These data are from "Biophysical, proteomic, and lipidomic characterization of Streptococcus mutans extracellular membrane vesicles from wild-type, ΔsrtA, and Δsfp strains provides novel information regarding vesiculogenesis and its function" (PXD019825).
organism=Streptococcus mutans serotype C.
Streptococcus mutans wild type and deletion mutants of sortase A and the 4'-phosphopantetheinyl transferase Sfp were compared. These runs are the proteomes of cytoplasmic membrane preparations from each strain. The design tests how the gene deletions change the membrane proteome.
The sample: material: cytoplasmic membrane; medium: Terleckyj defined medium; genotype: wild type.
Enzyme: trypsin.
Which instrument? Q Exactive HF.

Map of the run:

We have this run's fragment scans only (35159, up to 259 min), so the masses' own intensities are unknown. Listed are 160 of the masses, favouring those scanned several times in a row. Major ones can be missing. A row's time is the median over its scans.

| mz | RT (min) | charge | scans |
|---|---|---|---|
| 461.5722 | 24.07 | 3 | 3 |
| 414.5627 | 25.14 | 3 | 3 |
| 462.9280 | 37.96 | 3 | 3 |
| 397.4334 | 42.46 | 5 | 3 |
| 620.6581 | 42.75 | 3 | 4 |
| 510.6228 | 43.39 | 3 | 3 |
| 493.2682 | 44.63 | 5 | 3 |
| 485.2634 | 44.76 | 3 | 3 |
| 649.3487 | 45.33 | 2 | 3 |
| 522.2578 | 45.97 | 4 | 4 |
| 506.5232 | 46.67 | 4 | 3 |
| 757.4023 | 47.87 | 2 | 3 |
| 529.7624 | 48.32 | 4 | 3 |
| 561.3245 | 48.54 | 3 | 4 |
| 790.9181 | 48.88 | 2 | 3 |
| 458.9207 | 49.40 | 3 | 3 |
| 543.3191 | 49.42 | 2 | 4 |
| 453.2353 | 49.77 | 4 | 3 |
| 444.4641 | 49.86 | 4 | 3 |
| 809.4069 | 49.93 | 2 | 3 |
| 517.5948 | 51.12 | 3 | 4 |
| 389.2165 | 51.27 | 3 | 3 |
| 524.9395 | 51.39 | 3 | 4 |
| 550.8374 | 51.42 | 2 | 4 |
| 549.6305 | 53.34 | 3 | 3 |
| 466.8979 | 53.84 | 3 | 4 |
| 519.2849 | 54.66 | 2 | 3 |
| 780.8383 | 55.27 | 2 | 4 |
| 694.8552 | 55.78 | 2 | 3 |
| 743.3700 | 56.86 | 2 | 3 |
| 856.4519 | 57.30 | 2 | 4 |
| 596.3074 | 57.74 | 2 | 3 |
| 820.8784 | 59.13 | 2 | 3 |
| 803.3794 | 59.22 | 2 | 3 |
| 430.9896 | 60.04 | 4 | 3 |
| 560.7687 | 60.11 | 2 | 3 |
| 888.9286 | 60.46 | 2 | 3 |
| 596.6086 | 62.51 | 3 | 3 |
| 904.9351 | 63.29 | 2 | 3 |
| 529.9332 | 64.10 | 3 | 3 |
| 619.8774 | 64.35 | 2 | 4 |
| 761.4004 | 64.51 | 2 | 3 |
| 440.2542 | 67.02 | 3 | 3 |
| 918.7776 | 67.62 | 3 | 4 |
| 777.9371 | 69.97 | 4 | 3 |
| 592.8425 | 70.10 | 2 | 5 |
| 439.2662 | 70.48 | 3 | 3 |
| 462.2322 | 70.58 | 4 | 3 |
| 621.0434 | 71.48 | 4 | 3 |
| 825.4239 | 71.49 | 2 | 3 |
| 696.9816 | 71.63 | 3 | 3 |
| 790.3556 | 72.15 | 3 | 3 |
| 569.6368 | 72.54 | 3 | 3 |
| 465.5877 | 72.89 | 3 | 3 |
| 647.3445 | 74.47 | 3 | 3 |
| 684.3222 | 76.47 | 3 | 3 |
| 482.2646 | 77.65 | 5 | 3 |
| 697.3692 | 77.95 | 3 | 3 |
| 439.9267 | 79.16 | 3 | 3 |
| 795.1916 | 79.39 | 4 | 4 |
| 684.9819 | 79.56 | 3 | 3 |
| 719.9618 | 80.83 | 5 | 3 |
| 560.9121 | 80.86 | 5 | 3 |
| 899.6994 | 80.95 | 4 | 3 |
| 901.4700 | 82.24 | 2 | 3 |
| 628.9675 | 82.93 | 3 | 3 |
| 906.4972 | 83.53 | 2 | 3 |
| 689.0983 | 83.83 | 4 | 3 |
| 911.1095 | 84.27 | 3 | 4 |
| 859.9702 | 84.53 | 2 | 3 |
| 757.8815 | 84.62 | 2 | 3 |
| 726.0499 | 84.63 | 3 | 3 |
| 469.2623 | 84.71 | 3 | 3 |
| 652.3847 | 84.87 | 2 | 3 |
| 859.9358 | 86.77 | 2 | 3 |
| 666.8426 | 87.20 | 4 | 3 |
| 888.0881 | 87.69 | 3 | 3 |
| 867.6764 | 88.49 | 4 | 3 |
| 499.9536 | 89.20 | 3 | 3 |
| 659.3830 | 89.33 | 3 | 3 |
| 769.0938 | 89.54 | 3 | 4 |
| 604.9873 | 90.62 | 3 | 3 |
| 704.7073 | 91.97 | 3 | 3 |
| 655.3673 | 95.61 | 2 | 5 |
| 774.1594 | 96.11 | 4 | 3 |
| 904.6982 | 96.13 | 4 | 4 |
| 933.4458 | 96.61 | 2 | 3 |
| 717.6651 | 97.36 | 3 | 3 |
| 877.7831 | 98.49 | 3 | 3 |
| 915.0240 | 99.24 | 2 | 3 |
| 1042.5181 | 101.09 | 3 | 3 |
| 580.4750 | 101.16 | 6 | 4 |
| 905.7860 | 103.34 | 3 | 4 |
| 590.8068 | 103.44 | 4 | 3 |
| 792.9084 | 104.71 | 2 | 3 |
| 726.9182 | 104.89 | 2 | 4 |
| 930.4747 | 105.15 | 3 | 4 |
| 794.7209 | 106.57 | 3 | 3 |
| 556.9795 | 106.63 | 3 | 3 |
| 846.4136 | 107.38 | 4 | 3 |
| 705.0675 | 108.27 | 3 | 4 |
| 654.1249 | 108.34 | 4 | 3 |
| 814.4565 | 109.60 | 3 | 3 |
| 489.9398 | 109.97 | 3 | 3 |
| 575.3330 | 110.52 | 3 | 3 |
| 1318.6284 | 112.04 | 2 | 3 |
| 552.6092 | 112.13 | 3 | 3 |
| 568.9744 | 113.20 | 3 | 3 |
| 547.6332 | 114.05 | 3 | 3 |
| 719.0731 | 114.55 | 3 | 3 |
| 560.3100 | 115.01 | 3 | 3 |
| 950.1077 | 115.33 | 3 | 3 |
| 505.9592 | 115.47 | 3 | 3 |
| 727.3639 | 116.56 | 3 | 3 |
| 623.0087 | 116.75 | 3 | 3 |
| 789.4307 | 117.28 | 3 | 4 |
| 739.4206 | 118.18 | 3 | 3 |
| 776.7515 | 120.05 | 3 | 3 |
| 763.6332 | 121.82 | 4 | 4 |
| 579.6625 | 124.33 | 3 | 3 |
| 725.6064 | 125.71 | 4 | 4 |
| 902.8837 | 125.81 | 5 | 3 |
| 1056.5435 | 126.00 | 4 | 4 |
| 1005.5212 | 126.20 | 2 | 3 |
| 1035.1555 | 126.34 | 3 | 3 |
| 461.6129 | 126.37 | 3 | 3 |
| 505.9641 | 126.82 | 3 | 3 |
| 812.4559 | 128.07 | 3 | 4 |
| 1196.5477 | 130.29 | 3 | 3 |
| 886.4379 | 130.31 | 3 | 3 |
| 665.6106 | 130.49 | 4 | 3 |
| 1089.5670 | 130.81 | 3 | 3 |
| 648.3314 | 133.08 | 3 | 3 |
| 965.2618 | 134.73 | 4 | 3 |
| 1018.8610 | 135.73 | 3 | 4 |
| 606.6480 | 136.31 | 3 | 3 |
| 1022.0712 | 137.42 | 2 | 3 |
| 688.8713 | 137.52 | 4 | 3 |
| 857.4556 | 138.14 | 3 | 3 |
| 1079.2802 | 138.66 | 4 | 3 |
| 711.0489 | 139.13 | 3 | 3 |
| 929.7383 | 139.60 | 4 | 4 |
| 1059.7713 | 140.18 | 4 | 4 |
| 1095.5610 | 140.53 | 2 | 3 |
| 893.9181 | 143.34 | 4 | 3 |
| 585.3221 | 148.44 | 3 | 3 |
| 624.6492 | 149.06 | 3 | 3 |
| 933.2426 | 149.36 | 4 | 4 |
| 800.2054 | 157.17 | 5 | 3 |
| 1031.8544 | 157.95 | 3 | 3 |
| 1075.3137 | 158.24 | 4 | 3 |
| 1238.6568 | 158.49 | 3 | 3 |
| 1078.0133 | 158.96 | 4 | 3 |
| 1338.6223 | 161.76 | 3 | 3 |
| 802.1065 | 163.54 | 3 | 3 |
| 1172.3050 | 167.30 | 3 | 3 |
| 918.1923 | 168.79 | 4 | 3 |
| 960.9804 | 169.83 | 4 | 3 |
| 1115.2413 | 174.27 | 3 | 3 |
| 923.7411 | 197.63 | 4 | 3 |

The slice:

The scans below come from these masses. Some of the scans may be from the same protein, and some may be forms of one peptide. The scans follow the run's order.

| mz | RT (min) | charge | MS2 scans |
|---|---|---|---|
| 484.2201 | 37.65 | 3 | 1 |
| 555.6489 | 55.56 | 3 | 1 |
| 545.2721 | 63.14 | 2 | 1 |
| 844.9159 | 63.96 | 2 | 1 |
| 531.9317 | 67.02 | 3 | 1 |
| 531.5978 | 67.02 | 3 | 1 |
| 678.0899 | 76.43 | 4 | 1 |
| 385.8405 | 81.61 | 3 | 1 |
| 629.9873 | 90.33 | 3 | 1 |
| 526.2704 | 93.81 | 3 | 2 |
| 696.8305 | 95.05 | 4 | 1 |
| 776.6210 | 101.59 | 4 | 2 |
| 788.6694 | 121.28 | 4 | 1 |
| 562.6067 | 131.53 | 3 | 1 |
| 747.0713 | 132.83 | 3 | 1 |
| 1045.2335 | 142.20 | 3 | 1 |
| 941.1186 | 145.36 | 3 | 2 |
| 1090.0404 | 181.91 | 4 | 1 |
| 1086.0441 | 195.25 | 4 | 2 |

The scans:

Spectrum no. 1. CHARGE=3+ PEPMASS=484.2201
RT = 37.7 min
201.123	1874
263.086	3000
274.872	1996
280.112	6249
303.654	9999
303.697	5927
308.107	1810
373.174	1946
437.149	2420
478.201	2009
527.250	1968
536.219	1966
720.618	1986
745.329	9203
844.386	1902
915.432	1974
What each peak is: y4 (527.250) | y6 (745.329) | y6++ (373.174) | y7 (844.386) | y8 (915.432) | b2 (308.107) | b3 (437.149) | b4 (536.219) | a2 (280.112)
Candidates, best first:
- C[+57.0215]FEVAVSMNHEK: high, 99%
Source protein: Ribonuclease 3 (rnc, Q8DT66)

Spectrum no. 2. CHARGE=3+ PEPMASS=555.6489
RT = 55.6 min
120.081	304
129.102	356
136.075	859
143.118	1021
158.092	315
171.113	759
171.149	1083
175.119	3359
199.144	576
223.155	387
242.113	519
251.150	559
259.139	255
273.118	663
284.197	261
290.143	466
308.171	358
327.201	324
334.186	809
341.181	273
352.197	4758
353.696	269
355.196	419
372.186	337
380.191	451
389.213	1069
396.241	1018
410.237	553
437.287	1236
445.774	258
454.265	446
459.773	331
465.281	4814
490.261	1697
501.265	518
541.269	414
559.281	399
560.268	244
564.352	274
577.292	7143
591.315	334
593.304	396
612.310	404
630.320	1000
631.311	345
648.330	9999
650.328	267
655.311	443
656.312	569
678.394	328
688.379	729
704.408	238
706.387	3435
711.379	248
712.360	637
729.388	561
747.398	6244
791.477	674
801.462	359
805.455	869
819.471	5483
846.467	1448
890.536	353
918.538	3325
What each peak is: y1 (175.119) | y2 (290.143) | y3 (389.213) | y4 (490.261) | y5 (577.292) | y6 (648.330) | y7 (747.398) | y8 (846.467) | b3 (352.197) | b4 (465.281) | b7 (706.387) | b7++ (353.696) | b8 (819.471) | b8++ (410.237) | b9 (918.538) | b9++ (459.773) | y1-NH3 (158.092) | y2-NH3 (273.118) | y3-NH3 (372.186) | y5-H2O (559.281) | y5-NH3 (560.268) | y6-H2O (630.320) | y7-H2O (729.388) | b3-H2O (334.186) | b7-H2O (688.379) | b8-H2O (801.462) | a4 (437.287) | a7 (678.394) | a8 (791.477) | internal GI-CO (143.118) | internal GI (171.113) | internal VV-CO (171.149) | internal VV (199.144) | internal HI-CO (223.155) | internal PSG (242.113) | internal HI (251.150) | internal IPSG (355.196) | internal PSGIV (454.265)
Candidates, best first:
- LTHIPSGIVVASTVDR: high, 99%
Source protein: Peptide chain release factor 2 (prfB, A0AAX1K595)

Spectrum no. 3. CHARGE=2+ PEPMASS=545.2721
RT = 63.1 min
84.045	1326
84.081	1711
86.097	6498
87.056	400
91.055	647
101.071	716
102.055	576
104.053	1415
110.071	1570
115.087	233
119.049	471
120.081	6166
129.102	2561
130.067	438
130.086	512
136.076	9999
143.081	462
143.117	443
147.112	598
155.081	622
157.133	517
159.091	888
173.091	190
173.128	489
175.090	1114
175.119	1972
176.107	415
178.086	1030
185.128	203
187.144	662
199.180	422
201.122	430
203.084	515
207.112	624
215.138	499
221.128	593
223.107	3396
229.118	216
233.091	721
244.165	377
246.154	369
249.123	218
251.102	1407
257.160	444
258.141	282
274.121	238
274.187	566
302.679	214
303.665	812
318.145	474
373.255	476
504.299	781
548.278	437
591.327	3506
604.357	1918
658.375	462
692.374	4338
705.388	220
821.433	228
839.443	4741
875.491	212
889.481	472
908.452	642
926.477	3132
What each peak is: y1 (175.119) | y2 (274.187) | y3 (373.255) | y4 (504.299) | y5 (591.327) | y6 (692.374) | y7 (839.443) | y8 (926.477) | b2 (251.102) | y2-NH3 (257.160) | y7-H2O (821.433) | b2-H2O (233.091) | a2 (223.107) | internal FT-CO (221.128) | internal FT (249.123) | internal SMV (318.145) | imm M (104.053) | imm F (120.081) | imm Y (136.076)
Candidates, best first:
- YSFTSMVVR: high, 99%
Source protein: Transporter substrate-binding domain-containing protein (IGS65_002235, A0AAX1K3N5)

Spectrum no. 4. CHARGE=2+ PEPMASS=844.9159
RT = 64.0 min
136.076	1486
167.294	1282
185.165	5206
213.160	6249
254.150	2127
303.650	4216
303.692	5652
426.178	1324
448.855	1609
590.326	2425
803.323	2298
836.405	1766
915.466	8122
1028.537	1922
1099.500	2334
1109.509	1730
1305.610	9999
What each peak is: y9 (1099.500) | b2 (213.160) | b5 (590.326) | a2 (185.165) | precursor-NH3++ (836.405) | imm Y (136.076)
Candidates, best first:
- LVVYDNVTNDVYM[+15.9949]K: low, 60%
Source protein: Transporter substrate-binding domain-containing protein (IGS65_002235, A0AAX1K3N5), if the peptide is right

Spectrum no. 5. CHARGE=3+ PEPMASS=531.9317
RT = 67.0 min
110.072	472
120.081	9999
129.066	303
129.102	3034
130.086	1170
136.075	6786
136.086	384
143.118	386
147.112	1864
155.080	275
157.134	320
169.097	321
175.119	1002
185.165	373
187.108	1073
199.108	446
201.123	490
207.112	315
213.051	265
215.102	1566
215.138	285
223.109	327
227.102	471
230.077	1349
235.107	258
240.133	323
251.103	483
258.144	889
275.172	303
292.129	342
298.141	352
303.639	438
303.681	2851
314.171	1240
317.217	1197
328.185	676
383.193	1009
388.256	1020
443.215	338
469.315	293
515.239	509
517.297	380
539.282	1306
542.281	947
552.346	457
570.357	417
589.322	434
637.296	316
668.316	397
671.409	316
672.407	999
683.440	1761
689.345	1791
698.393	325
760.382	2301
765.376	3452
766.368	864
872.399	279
What each peak is: y1 (147.112) | y3 (317.217) | y4 (388.256) | y5 (517.297) | y7 (689.345) | y8 (760.382) | b2 (215.102) | b3 (314.171) | b5 (542.281) | y1-H2O (129.102) | y1-NH3 (130.086) | a2 (187.108) | internal DVL (328.185) | internal DVLD (443.215) | imm Y (136.075)
Candidates, best first:
- VDVLDYQAGDEAGIK isolated at M+1: high, 99%
Source protein: Peptide chain release factor 2 (prfB, A0AAX1K595)

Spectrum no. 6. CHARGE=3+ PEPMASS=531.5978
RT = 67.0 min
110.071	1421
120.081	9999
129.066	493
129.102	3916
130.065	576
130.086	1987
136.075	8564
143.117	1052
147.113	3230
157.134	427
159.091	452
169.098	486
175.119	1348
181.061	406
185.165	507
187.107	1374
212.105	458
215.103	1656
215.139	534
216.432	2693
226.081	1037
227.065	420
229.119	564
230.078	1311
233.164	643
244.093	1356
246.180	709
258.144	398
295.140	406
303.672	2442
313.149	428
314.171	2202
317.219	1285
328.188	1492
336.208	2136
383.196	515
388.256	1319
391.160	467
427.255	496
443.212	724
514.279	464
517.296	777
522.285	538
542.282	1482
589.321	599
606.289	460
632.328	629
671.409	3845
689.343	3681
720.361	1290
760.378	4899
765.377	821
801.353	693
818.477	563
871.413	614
What each peak is: y1 (147.113) | y3 (317.219) | y4 (388.256) | y5 (517.296) | y6 (632.328) | y7 (689.343) | y8 (760.378) | b2 (215.103) | b3 (314.171) | b4 (427.255) | b5 (542.282) | y1-H2O (129.102) | y1-NH3 (130.086) | y9-NH3 (871.413) | a2 (187.107) | internal AG (129.066) | internal LD (229.119) | internal AGD (244.093) | internal DVL (328.188) | internal DVLD (443.212) | imm Y (136.075)
Candidates, best first:
- VDVLDYQAGDEAGIK: high, 99%
Source protein: Peptide chain release factor 2 (prfB, A0AAX1K595)

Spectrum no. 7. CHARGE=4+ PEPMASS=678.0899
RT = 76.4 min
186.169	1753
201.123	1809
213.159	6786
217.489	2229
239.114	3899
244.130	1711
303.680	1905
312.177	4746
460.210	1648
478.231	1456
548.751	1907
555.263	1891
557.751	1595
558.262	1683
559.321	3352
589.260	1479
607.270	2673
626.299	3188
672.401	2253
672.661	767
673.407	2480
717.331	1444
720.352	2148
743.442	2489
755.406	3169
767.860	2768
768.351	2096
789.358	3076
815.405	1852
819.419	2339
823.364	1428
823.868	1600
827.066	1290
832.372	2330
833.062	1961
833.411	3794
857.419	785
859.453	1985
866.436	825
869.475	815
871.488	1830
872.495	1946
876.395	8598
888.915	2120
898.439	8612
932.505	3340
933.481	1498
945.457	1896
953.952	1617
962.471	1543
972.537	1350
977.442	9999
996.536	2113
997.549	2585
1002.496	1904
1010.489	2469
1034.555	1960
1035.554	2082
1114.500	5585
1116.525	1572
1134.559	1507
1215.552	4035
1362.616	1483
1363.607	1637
What each peak is: y2 (312.177) | y4 (555.263) | y5 (626.299) | y6 (789.358) | y7 (876.395) | y8 (977.442) | y9 (1114.500) | y9++ (557.751) | y10 (1215.552) | y11 (1362.616) | y12++ (717.331) | y13++ (767.860) | y14++ (832.372) | y15++ (888.915) | y16++ (945.457) | b2 (213.159) | b7 (819.419) | b8 (932.505) | b20++ (1134.559) | y9-H2O++ (548.751) | y14-H2O++ (823.364) | y14-NH3++ (823.868) | internal TH (239.114) | internal DK (244.130) | internal FSDK (478.231)
Candidates, best first:
- IVFSDKELLETAFTHTSYANEHR isolated at M+1: high, 99%
Source protein: Ribonuclease 3 (rnc, Q8DT66)

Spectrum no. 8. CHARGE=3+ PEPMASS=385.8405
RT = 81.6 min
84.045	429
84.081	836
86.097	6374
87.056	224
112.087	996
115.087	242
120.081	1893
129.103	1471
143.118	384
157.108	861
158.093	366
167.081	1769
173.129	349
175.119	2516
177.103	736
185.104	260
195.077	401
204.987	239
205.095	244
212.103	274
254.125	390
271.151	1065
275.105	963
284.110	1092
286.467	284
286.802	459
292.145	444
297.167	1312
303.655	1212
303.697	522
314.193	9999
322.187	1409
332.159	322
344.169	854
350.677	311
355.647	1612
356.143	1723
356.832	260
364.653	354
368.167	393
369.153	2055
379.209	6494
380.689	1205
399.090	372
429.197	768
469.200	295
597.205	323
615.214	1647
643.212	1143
What each peak is: no assignments
Candidates, best first: no peptide assigned

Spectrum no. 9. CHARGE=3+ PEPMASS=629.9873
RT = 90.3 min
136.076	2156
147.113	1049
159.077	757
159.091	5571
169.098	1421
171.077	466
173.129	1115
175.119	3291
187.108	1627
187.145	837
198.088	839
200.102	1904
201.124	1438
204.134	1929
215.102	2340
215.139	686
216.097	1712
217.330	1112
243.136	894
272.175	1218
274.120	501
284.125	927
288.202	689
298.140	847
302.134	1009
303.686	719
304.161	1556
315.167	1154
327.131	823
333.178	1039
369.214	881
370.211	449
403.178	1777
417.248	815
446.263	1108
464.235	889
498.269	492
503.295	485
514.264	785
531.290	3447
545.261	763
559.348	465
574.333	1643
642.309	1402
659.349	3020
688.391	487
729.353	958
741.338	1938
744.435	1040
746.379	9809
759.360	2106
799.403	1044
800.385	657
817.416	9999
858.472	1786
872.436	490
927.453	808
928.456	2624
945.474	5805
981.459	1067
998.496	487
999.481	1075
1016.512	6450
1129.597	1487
What each peak is: y1 (175.119) | y2 (304.161) | y3 (417.248) | y4 (531.290) | y5 (659.349) | y6 (746.379) | y7 (817.416) | y8 (945.474) | y9 (1016.512) | y10 (1129.597) | b2 (215.102) | b3 (302.134) | b7 (759.360) | b8 (872.436) | y4-NH3 (514.264) | y6-NH3 (729.353) | y7-H2O (799.403) | y7-NH3 (800.385) | y8-NH3 (928.456) | y8-H2O++ (464.235) | y9-H2O (998.496) | y9-NH3 (999.481) | b3-H2O (284.125) | b7-H2O (741.338) | a2 (187.108) | internal AS (159.077) | internal SL-CO (173.129) | internal TL-CO (187.145) | internal NT-H2O (198.088) | internal AQ (200.102) | internal SL (201.124) | internal TL (215.139) | internal NT (216.097) | internal LE (243.136)
Candidates, best first:
- VDSLENTLAQASQNLER: high, 99%
Source protein: Glycerate kinase (IGS65_002070, A0AAX1K4J1)

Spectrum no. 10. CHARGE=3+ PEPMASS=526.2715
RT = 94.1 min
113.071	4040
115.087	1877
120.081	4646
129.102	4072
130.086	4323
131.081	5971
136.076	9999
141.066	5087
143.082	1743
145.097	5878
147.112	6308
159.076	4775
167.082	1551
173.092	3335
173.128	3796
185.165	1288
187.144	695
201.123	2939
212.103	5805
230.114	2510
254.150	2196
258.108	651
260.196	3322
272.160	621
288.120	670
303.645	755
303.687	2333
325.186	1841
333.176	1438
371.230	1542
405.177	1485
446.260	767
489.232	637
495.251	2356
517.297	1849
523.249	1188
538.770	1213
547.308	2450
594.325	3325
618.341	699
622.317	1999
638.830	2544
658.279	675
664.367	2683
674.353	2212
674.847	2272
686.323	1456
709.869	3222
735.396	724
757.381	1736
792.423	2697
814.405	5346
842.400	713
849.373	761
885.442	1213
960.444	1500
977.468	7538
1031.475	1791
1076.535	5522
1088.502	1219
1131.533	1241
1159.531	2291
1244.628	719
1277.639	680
What each peak is: no assignments
Candidates, best first: not identified

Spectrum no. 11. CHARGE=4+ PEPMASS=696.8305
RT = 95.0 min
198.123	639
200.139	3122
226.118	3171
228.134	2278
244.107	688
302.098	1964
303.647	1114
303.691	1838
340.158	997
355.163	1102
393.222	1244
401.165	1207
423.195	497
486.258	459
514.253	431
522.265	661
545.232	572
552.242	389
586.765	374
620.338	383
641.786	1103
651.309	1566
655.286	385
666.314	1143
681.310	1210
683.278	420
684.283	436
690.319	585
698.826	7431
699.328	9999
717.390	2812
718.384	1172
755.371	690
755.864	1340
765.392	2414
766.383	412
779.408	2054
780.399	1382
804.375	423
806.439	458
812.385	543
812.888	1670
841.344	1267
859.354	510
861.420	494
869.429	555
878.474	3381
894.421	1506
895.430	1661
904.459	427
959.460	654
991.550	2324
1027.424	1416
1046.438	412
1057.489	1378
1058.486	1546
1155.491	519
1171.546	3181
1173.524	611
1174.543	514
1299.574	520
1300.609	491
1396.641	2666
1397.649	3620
What each peak is: no assignments
Candidates, best first: unassigned
Some peaks fit a peptide that may have been co-isolated: GTGPGAEMTGWLNLPQNYDKEEFAR [z=4] - y3 (393.222) | y4 (522.265) | y5 (651.309) | y6 (779.408) | y8 (1057.489) | y9 (1171.546) | y11 (1396.641)

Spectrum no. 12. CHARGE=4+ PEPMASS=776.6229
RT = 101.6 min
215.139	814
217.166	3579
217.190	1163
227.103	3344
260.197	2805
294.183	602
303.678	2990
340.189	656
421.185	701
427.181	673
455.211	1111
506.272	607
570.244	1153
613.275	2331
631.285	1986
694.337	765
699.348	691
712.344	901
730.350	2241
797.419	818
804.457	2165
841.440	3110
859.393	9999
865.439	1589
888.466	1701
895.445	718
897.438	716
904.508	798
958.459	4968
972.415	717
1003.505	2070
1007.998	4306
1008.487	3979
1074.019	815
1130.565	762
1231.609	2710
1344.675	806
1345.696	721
What each peak is: y2 (260.197) | y7 (888.466) | y8 (1003.505) | y10 (1231.609) | y11 (1344.675) | y17++ (1007.998) | b6 (631.285) | b7 (730.350) | b8 (859.393) | b9 (958.459) | b4-H2O (455.211) | b6-H2O (613.275) | b7-H2O (712.344) | internal TI (215.139) | internal PE (227.103)
Candidates, best first:
- HTSFASVEVMPELDDTIEVDIRDEDIK: fairly high, 90%
Source protein: Peptide chain release factor 2 (prfB, A0AAX1K595)

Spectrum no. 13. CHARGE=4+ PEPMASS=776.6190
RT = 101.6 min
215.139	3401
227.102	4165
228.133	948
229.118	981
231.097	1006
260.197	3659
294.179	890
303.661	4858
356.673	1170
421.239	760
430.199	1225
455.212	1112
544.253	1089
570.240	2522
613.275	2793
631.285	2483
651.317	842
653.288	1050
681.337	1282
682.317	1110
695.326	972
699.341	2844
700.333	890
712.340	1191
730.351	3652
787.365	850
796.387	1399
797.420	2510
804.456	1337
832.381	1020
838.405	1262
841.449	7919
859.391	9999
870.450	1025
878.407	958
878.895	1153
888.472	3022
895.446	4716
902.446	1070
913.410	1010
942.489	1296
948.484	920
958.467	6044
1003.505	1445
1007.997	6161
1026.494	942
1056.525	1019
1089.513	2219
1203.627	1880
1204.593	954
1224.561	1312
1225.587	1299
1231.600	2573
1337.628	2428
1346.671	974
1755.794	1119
The same precursor as scan 12 and at about the same time. Shared peaks include scan 12's b7, b8, b9, y2, y7, y8, y10 and y17++.
What each peak is: y2 (260.197) | y7 (888.472) | y8 (1003.505) | y10 (1231.600) | y14++ (838.405) | y17++ (1007.997) | b5 (544.253) | b6 (631.285) | b7 (730.351) | b8 (859.391) | b8++ (430.199) | b9 (958.467) | b10 (1089.513) | b4-H2O (455.212) | b6-H2O (613.275) | b7-H2O (712.340) | b7-H2O++ (356.673) | internal TI (215.139) | internal PE (227.102) | internal VE (229.118) | internal PELDD (570.240)
Candidates, best first:
- HTSFASVEVMPELDDTIEVDIRDEDIK: fairly high, 90%
Source protein: Peptide chain release factor 2 (prfB, A0AAX1K595)

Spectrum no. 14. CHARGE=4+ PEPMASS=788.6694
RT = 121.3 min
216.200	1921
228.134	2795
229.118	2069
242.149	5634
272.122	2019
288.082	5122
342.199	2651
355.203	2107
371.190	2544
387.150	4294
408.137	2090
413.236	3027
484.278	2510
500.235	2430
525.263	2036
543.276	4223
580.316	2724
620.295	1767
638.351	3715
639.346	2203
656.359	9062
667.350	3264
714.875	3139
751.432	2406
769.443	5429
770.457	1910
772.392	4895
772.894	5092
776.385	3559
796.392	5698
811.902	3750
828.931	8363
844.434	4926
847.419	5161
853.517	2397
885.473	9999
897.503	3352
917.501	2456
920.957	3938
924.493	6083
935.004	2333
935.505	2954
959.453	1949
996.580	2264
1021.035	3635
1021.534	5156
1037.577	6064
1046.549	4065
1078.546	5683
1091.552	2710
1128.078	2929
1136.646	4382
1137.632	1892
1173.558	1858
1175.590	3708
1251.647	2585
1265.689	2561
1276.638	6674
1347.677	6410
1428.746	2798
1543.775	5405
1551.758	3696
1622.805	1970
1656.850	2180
What each peak is: y3 (355.203) | y6 (580.316) | y7 (667.350) | y8 (796.392) | y9 (924.493) | y10 (1037.577) | y11 (1136.646) | y12 (1265.689) | y13 (1428.746) | y13++ (714.875) | y14 (1543.775) | y14++ (772.392) | y15 (1656.850) | y15++ (828.931) | y16++ (885.473) | y17++ (935.004) | y19++ (1021.035) | y20++ (1078.546) | y21++ (1128.078) | b5 (543.276) | b6 (656.359) | b7 (769.443) | b8 (897.503) | b9 (996.580) | b5-H2O (525.263) | b6-H2O (638.351) | b7-H2O (751.432) | internal QV (228.134) | internal ID (229.118) | internal LQ (242.149) | internal VDG (272.122) | internal DGD (288.082) | internal LID (342.199) | internal LQE (371.190) | internal VDGD (387.150) | internal DYE (408.137) | internal LQEL (484.278) | y14++ 13C (772.894) | y17++ 13C (935.505) | y19++ 13C (1021.534)
Candidates, best first:
- TALQELLQVDGDVLIDYEVLKESGPAHAK: high, 99%
Source protein: Ribonuclease 3 (rnc, Q8DT66)
Another precursor seems to contribute: AILDLFAAGFATEEETAAEIKR [z=3] - b4 (413.236) | y8 (917.501) | y9 (1046.549) | y10 (1175.590) | y11 (1276.638) | y12 (1347.677) | y14 (1551.758) | y15 (1622.805)

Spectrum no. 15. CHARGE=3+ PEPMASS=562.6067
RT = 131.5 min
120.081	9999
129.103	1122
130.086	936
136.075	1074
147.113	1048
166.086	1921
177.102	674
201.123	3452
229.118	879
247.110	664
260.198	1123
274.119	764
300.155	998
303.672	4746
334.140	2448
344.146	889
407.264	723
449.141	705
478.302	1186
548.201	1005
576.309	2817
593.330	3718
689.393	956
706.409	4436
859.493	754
What each peak is: y1 (147.113) | y2 (260.198) | y3 (407.264) | y4 (478.302) | y5 (593.330) | y6 (706.409) | b2 (247.110) | b5 (548.201) | y1-H2O (129.103) | y1-NH3 (130.086) | y5-NH3 (576.309) | y6-NH3 (689.393) | a3 (334.140) | internal LD-CO (201.123) | internal LD (229.118) | internal GEL (300.155) | imm F (120.081)
Candidates, best first:
- VM[+15.9949]DGELDGFIDAFLK: high, 99%
Source protein: Peptide chain release factor 2 (prfB, A0AAX1K595)

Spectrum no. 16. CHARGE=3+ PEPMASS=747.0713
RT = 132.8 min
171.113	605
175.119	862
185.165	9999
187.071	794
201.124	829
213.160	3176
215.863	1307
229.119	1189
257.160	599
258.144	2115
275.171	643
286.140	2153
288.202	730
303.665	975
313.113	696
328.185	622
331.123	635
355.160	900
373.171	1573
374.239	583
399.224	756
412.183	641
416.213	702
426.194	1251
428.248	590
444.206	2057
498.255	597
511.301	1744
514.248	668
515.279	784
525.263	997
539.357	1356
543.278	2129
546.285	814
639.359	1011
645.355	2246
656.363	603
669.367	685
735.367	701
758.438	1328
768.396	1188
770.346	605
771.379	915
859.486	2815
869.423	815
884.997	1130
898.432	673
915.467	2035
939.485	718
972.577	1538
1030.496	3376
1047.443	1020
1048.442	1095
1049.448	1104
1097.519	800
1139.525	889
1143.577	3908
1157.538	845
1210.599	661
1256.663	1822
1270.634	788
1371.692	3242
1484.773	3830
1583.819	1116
What each peak is: y2 (275.171) | y3 (374.239) | y4 (511.301) | y5 (639.359) | y6 (768.396) | y7 (915.467) | y8 (1030.496) | y9 (1143.577) | y10 (1256.663) | y11 (1371.692) | y12 (1484.773) | b2 (213.160) | b7 (656.363) | y2-H2O (257.160) | y2-NH3 (258.144) | y7-NH3 (898.432) | a2 (185.165) | internal GI (171.113) | internal DA (187.071) | internal ID-CO (201.124) | internal ID (229.119) | internal GID (286.140) | internal VLD (328.185) | internal SGID (373.171) | internal IDAV (399.224)
Candidates, best first:
- IVSGIDAVLDILDFEQHVQK: high, 99%
Source protein: Glycerate kinase (IGS65_002070, A0AAX1K4J1)
Another precursor seems to contribute: KTDVYQYSATLLTLVEELR [z=3] - y1 (175.119) | y2 (288.202) | y4 (546.285) | y5 (645.355) | b6 (735.367) | y6 (758.438) | y7 (859.486) | y8 (972.577) | b11 (1270.634)

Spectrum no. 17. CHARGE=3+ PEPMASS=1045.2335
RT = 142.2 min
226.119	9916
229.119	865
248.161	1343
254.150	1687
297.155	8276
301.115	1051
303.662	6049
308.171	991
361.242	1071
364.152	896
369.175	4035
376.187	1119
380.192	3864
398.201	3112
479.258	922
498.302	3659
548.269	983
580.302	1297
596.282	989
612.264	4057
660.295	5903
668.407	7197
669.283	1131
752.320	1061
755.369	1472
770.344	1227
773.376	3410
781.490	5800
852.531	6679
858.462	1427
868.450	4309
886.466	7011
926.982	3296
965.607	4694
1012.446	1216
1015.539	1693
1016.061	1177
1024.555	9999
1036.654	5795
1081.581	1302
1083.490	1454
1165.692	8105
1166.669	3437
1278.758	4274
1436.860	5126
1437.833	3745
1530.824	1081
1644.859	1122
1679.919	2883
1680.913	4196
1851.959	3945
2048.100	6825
What each peak is: y2 (248.161) | y3 (361.242) | y4 (498.302) | y6 (668.407) | y7 (781.490) | y8 (852.531) | y9 (965.607) | y10 (1036.654) | y11 (1165.692) | y12 (1278.758) | y14 (1436.860) | y17 (1679.919) | y19 (1851.959) | y21 (2048.100) | y21++ (1024.555) | y21-H2O++ (1015.539) | y21-NH3++ (1016.061) | b5-H2O (479.258) | b6-H2O (580.302) | internal PQ (226.119) | internal DL (229.119) | internal PVG (254.150) | internal PQA (297.155) | internal GGEG (301.115) | internal GLH (308.171) | internal TFD (364.152) | internal PVGD (369.175) | internal FDL (376.187) | internal PQAT (398.201) | internal PQATFD (660.295) | y17 13C (1680.913)
Candidates, best first:
- SLPQATFDLLPVGDGGEGTLEALALGLHLTK: fairly high, 90%
Source protein: Glycerate kinase (IGS65_002070, A0AAX1K4J1)

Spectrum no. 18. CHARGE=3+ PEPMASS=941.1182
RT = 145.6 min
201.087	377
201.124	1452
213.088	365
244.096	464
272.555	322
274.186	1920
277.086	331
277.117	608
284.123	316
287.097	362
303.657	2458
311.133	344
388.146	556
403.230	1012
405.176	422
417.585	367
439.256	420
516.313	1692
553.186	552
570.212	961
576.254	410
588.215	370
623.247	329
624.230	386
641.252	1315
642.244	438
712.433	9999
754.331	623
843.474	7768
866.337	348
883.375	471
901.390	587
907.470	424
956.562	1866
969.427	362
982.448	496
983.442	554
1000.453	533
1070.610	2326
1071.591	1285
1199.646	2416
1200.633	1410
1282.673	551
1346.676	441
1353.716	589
What each peak is: y2 (274.186) | y3 (403.230) | y4 (516.313) | y6 (712.433) | y7 (843.474) | y8 (956.562) | y9 (1070.610) | y10 (1199.646) | y11 (1346.676) | b2 (201.087) | b9 (901.390) | b10 (1000.453) | y11-CH4SO (1282.673) | y12-CH4SO (1353.716) | b3-H2O (284.123) | b6-H2O (570.212) | b7-H2O (641.252) | b7-NH3 (642.244) | b8-H2O (754.331) | b9-H2O (883.375) | b10-H2O (982.448) | b10-NH3 (983.442) | internal M[+15.9949]E (277.086) | internal FE (277.117) | internal GND (287.097) | internal TGND (388.146) | internal FEQ (405.176) | internal PVLE (439.256)
Candidates, best first:
- EATGNDALEVFEQAM[+15.9949]ENIMPVLEVR: high, 99%
Source protein: Small ribosomal subunit protein uS7 (rpsG, Q8DVV5)

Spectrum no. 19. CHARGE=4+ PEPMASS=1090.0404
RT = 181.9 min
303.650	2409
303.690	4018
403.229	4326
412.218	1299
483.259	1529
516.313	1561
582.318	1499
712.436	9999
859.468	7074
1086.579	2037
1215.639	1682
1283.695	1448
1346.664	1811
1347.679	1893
Compared with scan 18, the neutral mass is about 1535.80 Da heavier. Recurring here: scan 18's y3, y4, y6 and y11.
What each peak is: y3 (403.229) | y4 (516.313) | y6 (712.436) | y7 (859.468) | y10 (1215.639) | y11 (1346.664) | b6-H2O (483.259) | b7-H2O (582.318) | y11 13C (1347.679)
Candidates, best first:
- GTAASIVYGAFEQIKEATGNDALEVFEQAMENIM[+15.9949]PVLEVR: low, 60%
Source protein: Small ribosomal subunit protein uS7 (rpsG, Q8DVV5), if the peptide is right

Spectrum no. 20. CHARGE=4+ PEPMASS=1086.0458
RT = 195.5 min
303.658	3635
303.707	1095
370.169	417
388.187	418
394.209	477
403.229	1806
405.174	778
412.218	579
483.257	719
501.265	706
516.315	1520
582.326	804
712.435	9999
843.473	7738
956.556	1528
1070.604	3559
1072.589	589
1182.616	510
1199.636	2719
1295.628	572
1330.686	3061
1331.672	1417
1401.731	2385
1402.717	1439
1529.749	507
Compared with scan 18, the neutral mass is about 1519.82 Da heavier. Recurring here: scan 18's y3, y4, y6, y7, y8, y9 and y10.
What each peak is: y3 (403.229) | y4 (516.315) | y6 (712.435) | y7 (843.473) | y8 (956.556) | y9 (1070.604) | y10 (1199.636) | y11 (1330.686) | y12 (1401.731) | b5 (388.187) | b6 (501.265) | b13 (1295.628) | y10-NH3 (1182.616) | b5-H2O (370.169) | b6-H2O (483.257) | b7-H2O (582.326) | internal FEQ (405.174)
Candidates, best first:
- GTAASIVYGAFEQIKEATGNDALEVFEQAMENIMPVLEVR: fairly high, 90%
Source protein: Small ribosomal subunit protein uS7 (rpsG, Q8DVV5)

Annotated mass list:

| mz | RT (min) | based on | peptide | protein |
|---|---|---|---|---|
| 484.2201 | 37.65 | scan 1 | C[+57.0215]FEVAVSMNHEK | rnc |
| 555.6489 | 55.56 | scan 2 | LTHIPSGIVVASTVDR | prfB |
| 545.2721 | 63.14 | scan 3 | YSFTSMVVR | Transporter substrate-binding domain-containing protein (A0AAX1K3N5) |
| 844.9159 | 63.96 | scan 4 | LVVYDNVTNDVYM[+15.9949]K (uncertain) | Transporter substrate-binding domain-containing protein (A0AAX1K3N5), if the peptide is right |
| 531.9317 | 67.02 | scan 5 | VDVLDYQAGDEAGIK isolated at M+1 | prfB |
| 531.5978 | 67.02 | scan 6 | VDVLDYQAGDEAGIK | prfB |
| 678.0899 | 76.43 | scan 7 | IVFSDKELLETAFTHTSYANEHR isolated at M+1 | rnc |
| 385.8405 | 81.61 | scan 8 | unassigned | - |
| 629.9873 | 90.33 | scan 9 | VDSLENTLAQASQNLER | Glycerate kinase (A0AAX1K4J1) |
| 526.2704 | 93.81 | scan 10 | unassigned | - |
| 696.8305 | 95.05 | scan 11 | unassigned | - |
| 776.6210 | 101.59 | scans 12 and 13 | HTSFASVEVMPELDDTIEVDIRDEDIK | prfB |
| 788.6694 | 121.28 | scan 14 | TALQELLQVDGDVLIDYEVLKESGPAHAK | rnc |
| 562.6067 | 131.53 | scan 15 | VM[+15.9949]DGELDGFIDAFLK | prfB |
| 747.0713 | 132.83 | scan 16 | IVSGIDAVLDILDFEQHVQK | Glycerate kinase (A0AAX1K4J1) |
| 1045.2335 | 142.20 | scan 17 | SLPQATFDLLPVGDGGEGTLEALALGLHLTK | Glycerate kinase (A0AAX1K4J1) |
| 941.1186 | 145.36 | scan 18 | EATGNDALEVFEQAM[+15.9949]ENIMPVLEVR | rpsG |
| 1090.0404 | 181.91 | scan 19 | GTAASIVYGAFEQIKEATGNDALEVFEQAMENIM[+15.9949]PVLEVR (uncertain) | rpsG, if the peptide is right |
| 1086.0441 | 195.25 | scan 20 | GTAASIVYGAFEQIKEATGNDALEVFEQAMENIMPVLEVR | rpsG |

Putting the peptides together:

- Scans 1, 7 and 14: 3 peptides of Ribonuclease 3 (rnc, Q8DT66). These scans cover residues 14-36 and 163-203 of its 231 residues.
- Scans 2, 5, 6, 12, 13 and 15: 4 peptides of Peptide chain release factor 2 (prfB, A0AAX1K595). These scans cover residues 160-174, 211-237, 260-275 and 346-360 of its 364 residues.
- Scans 9, 16 and 17: 3 peptides of Glycerate kinase (IGS65_002070, A0AAX1K4J1). These scans cover residues 30-60, 259-278 and 341-357 of its 384 residues.
- Scans 18 and 20: 2 peptides of Small ribosomal subunit protein uS7 (rpsG, Q8DVV5). These scans cover residues 37-76 of its 156 residues. Scan 19 may belong here too.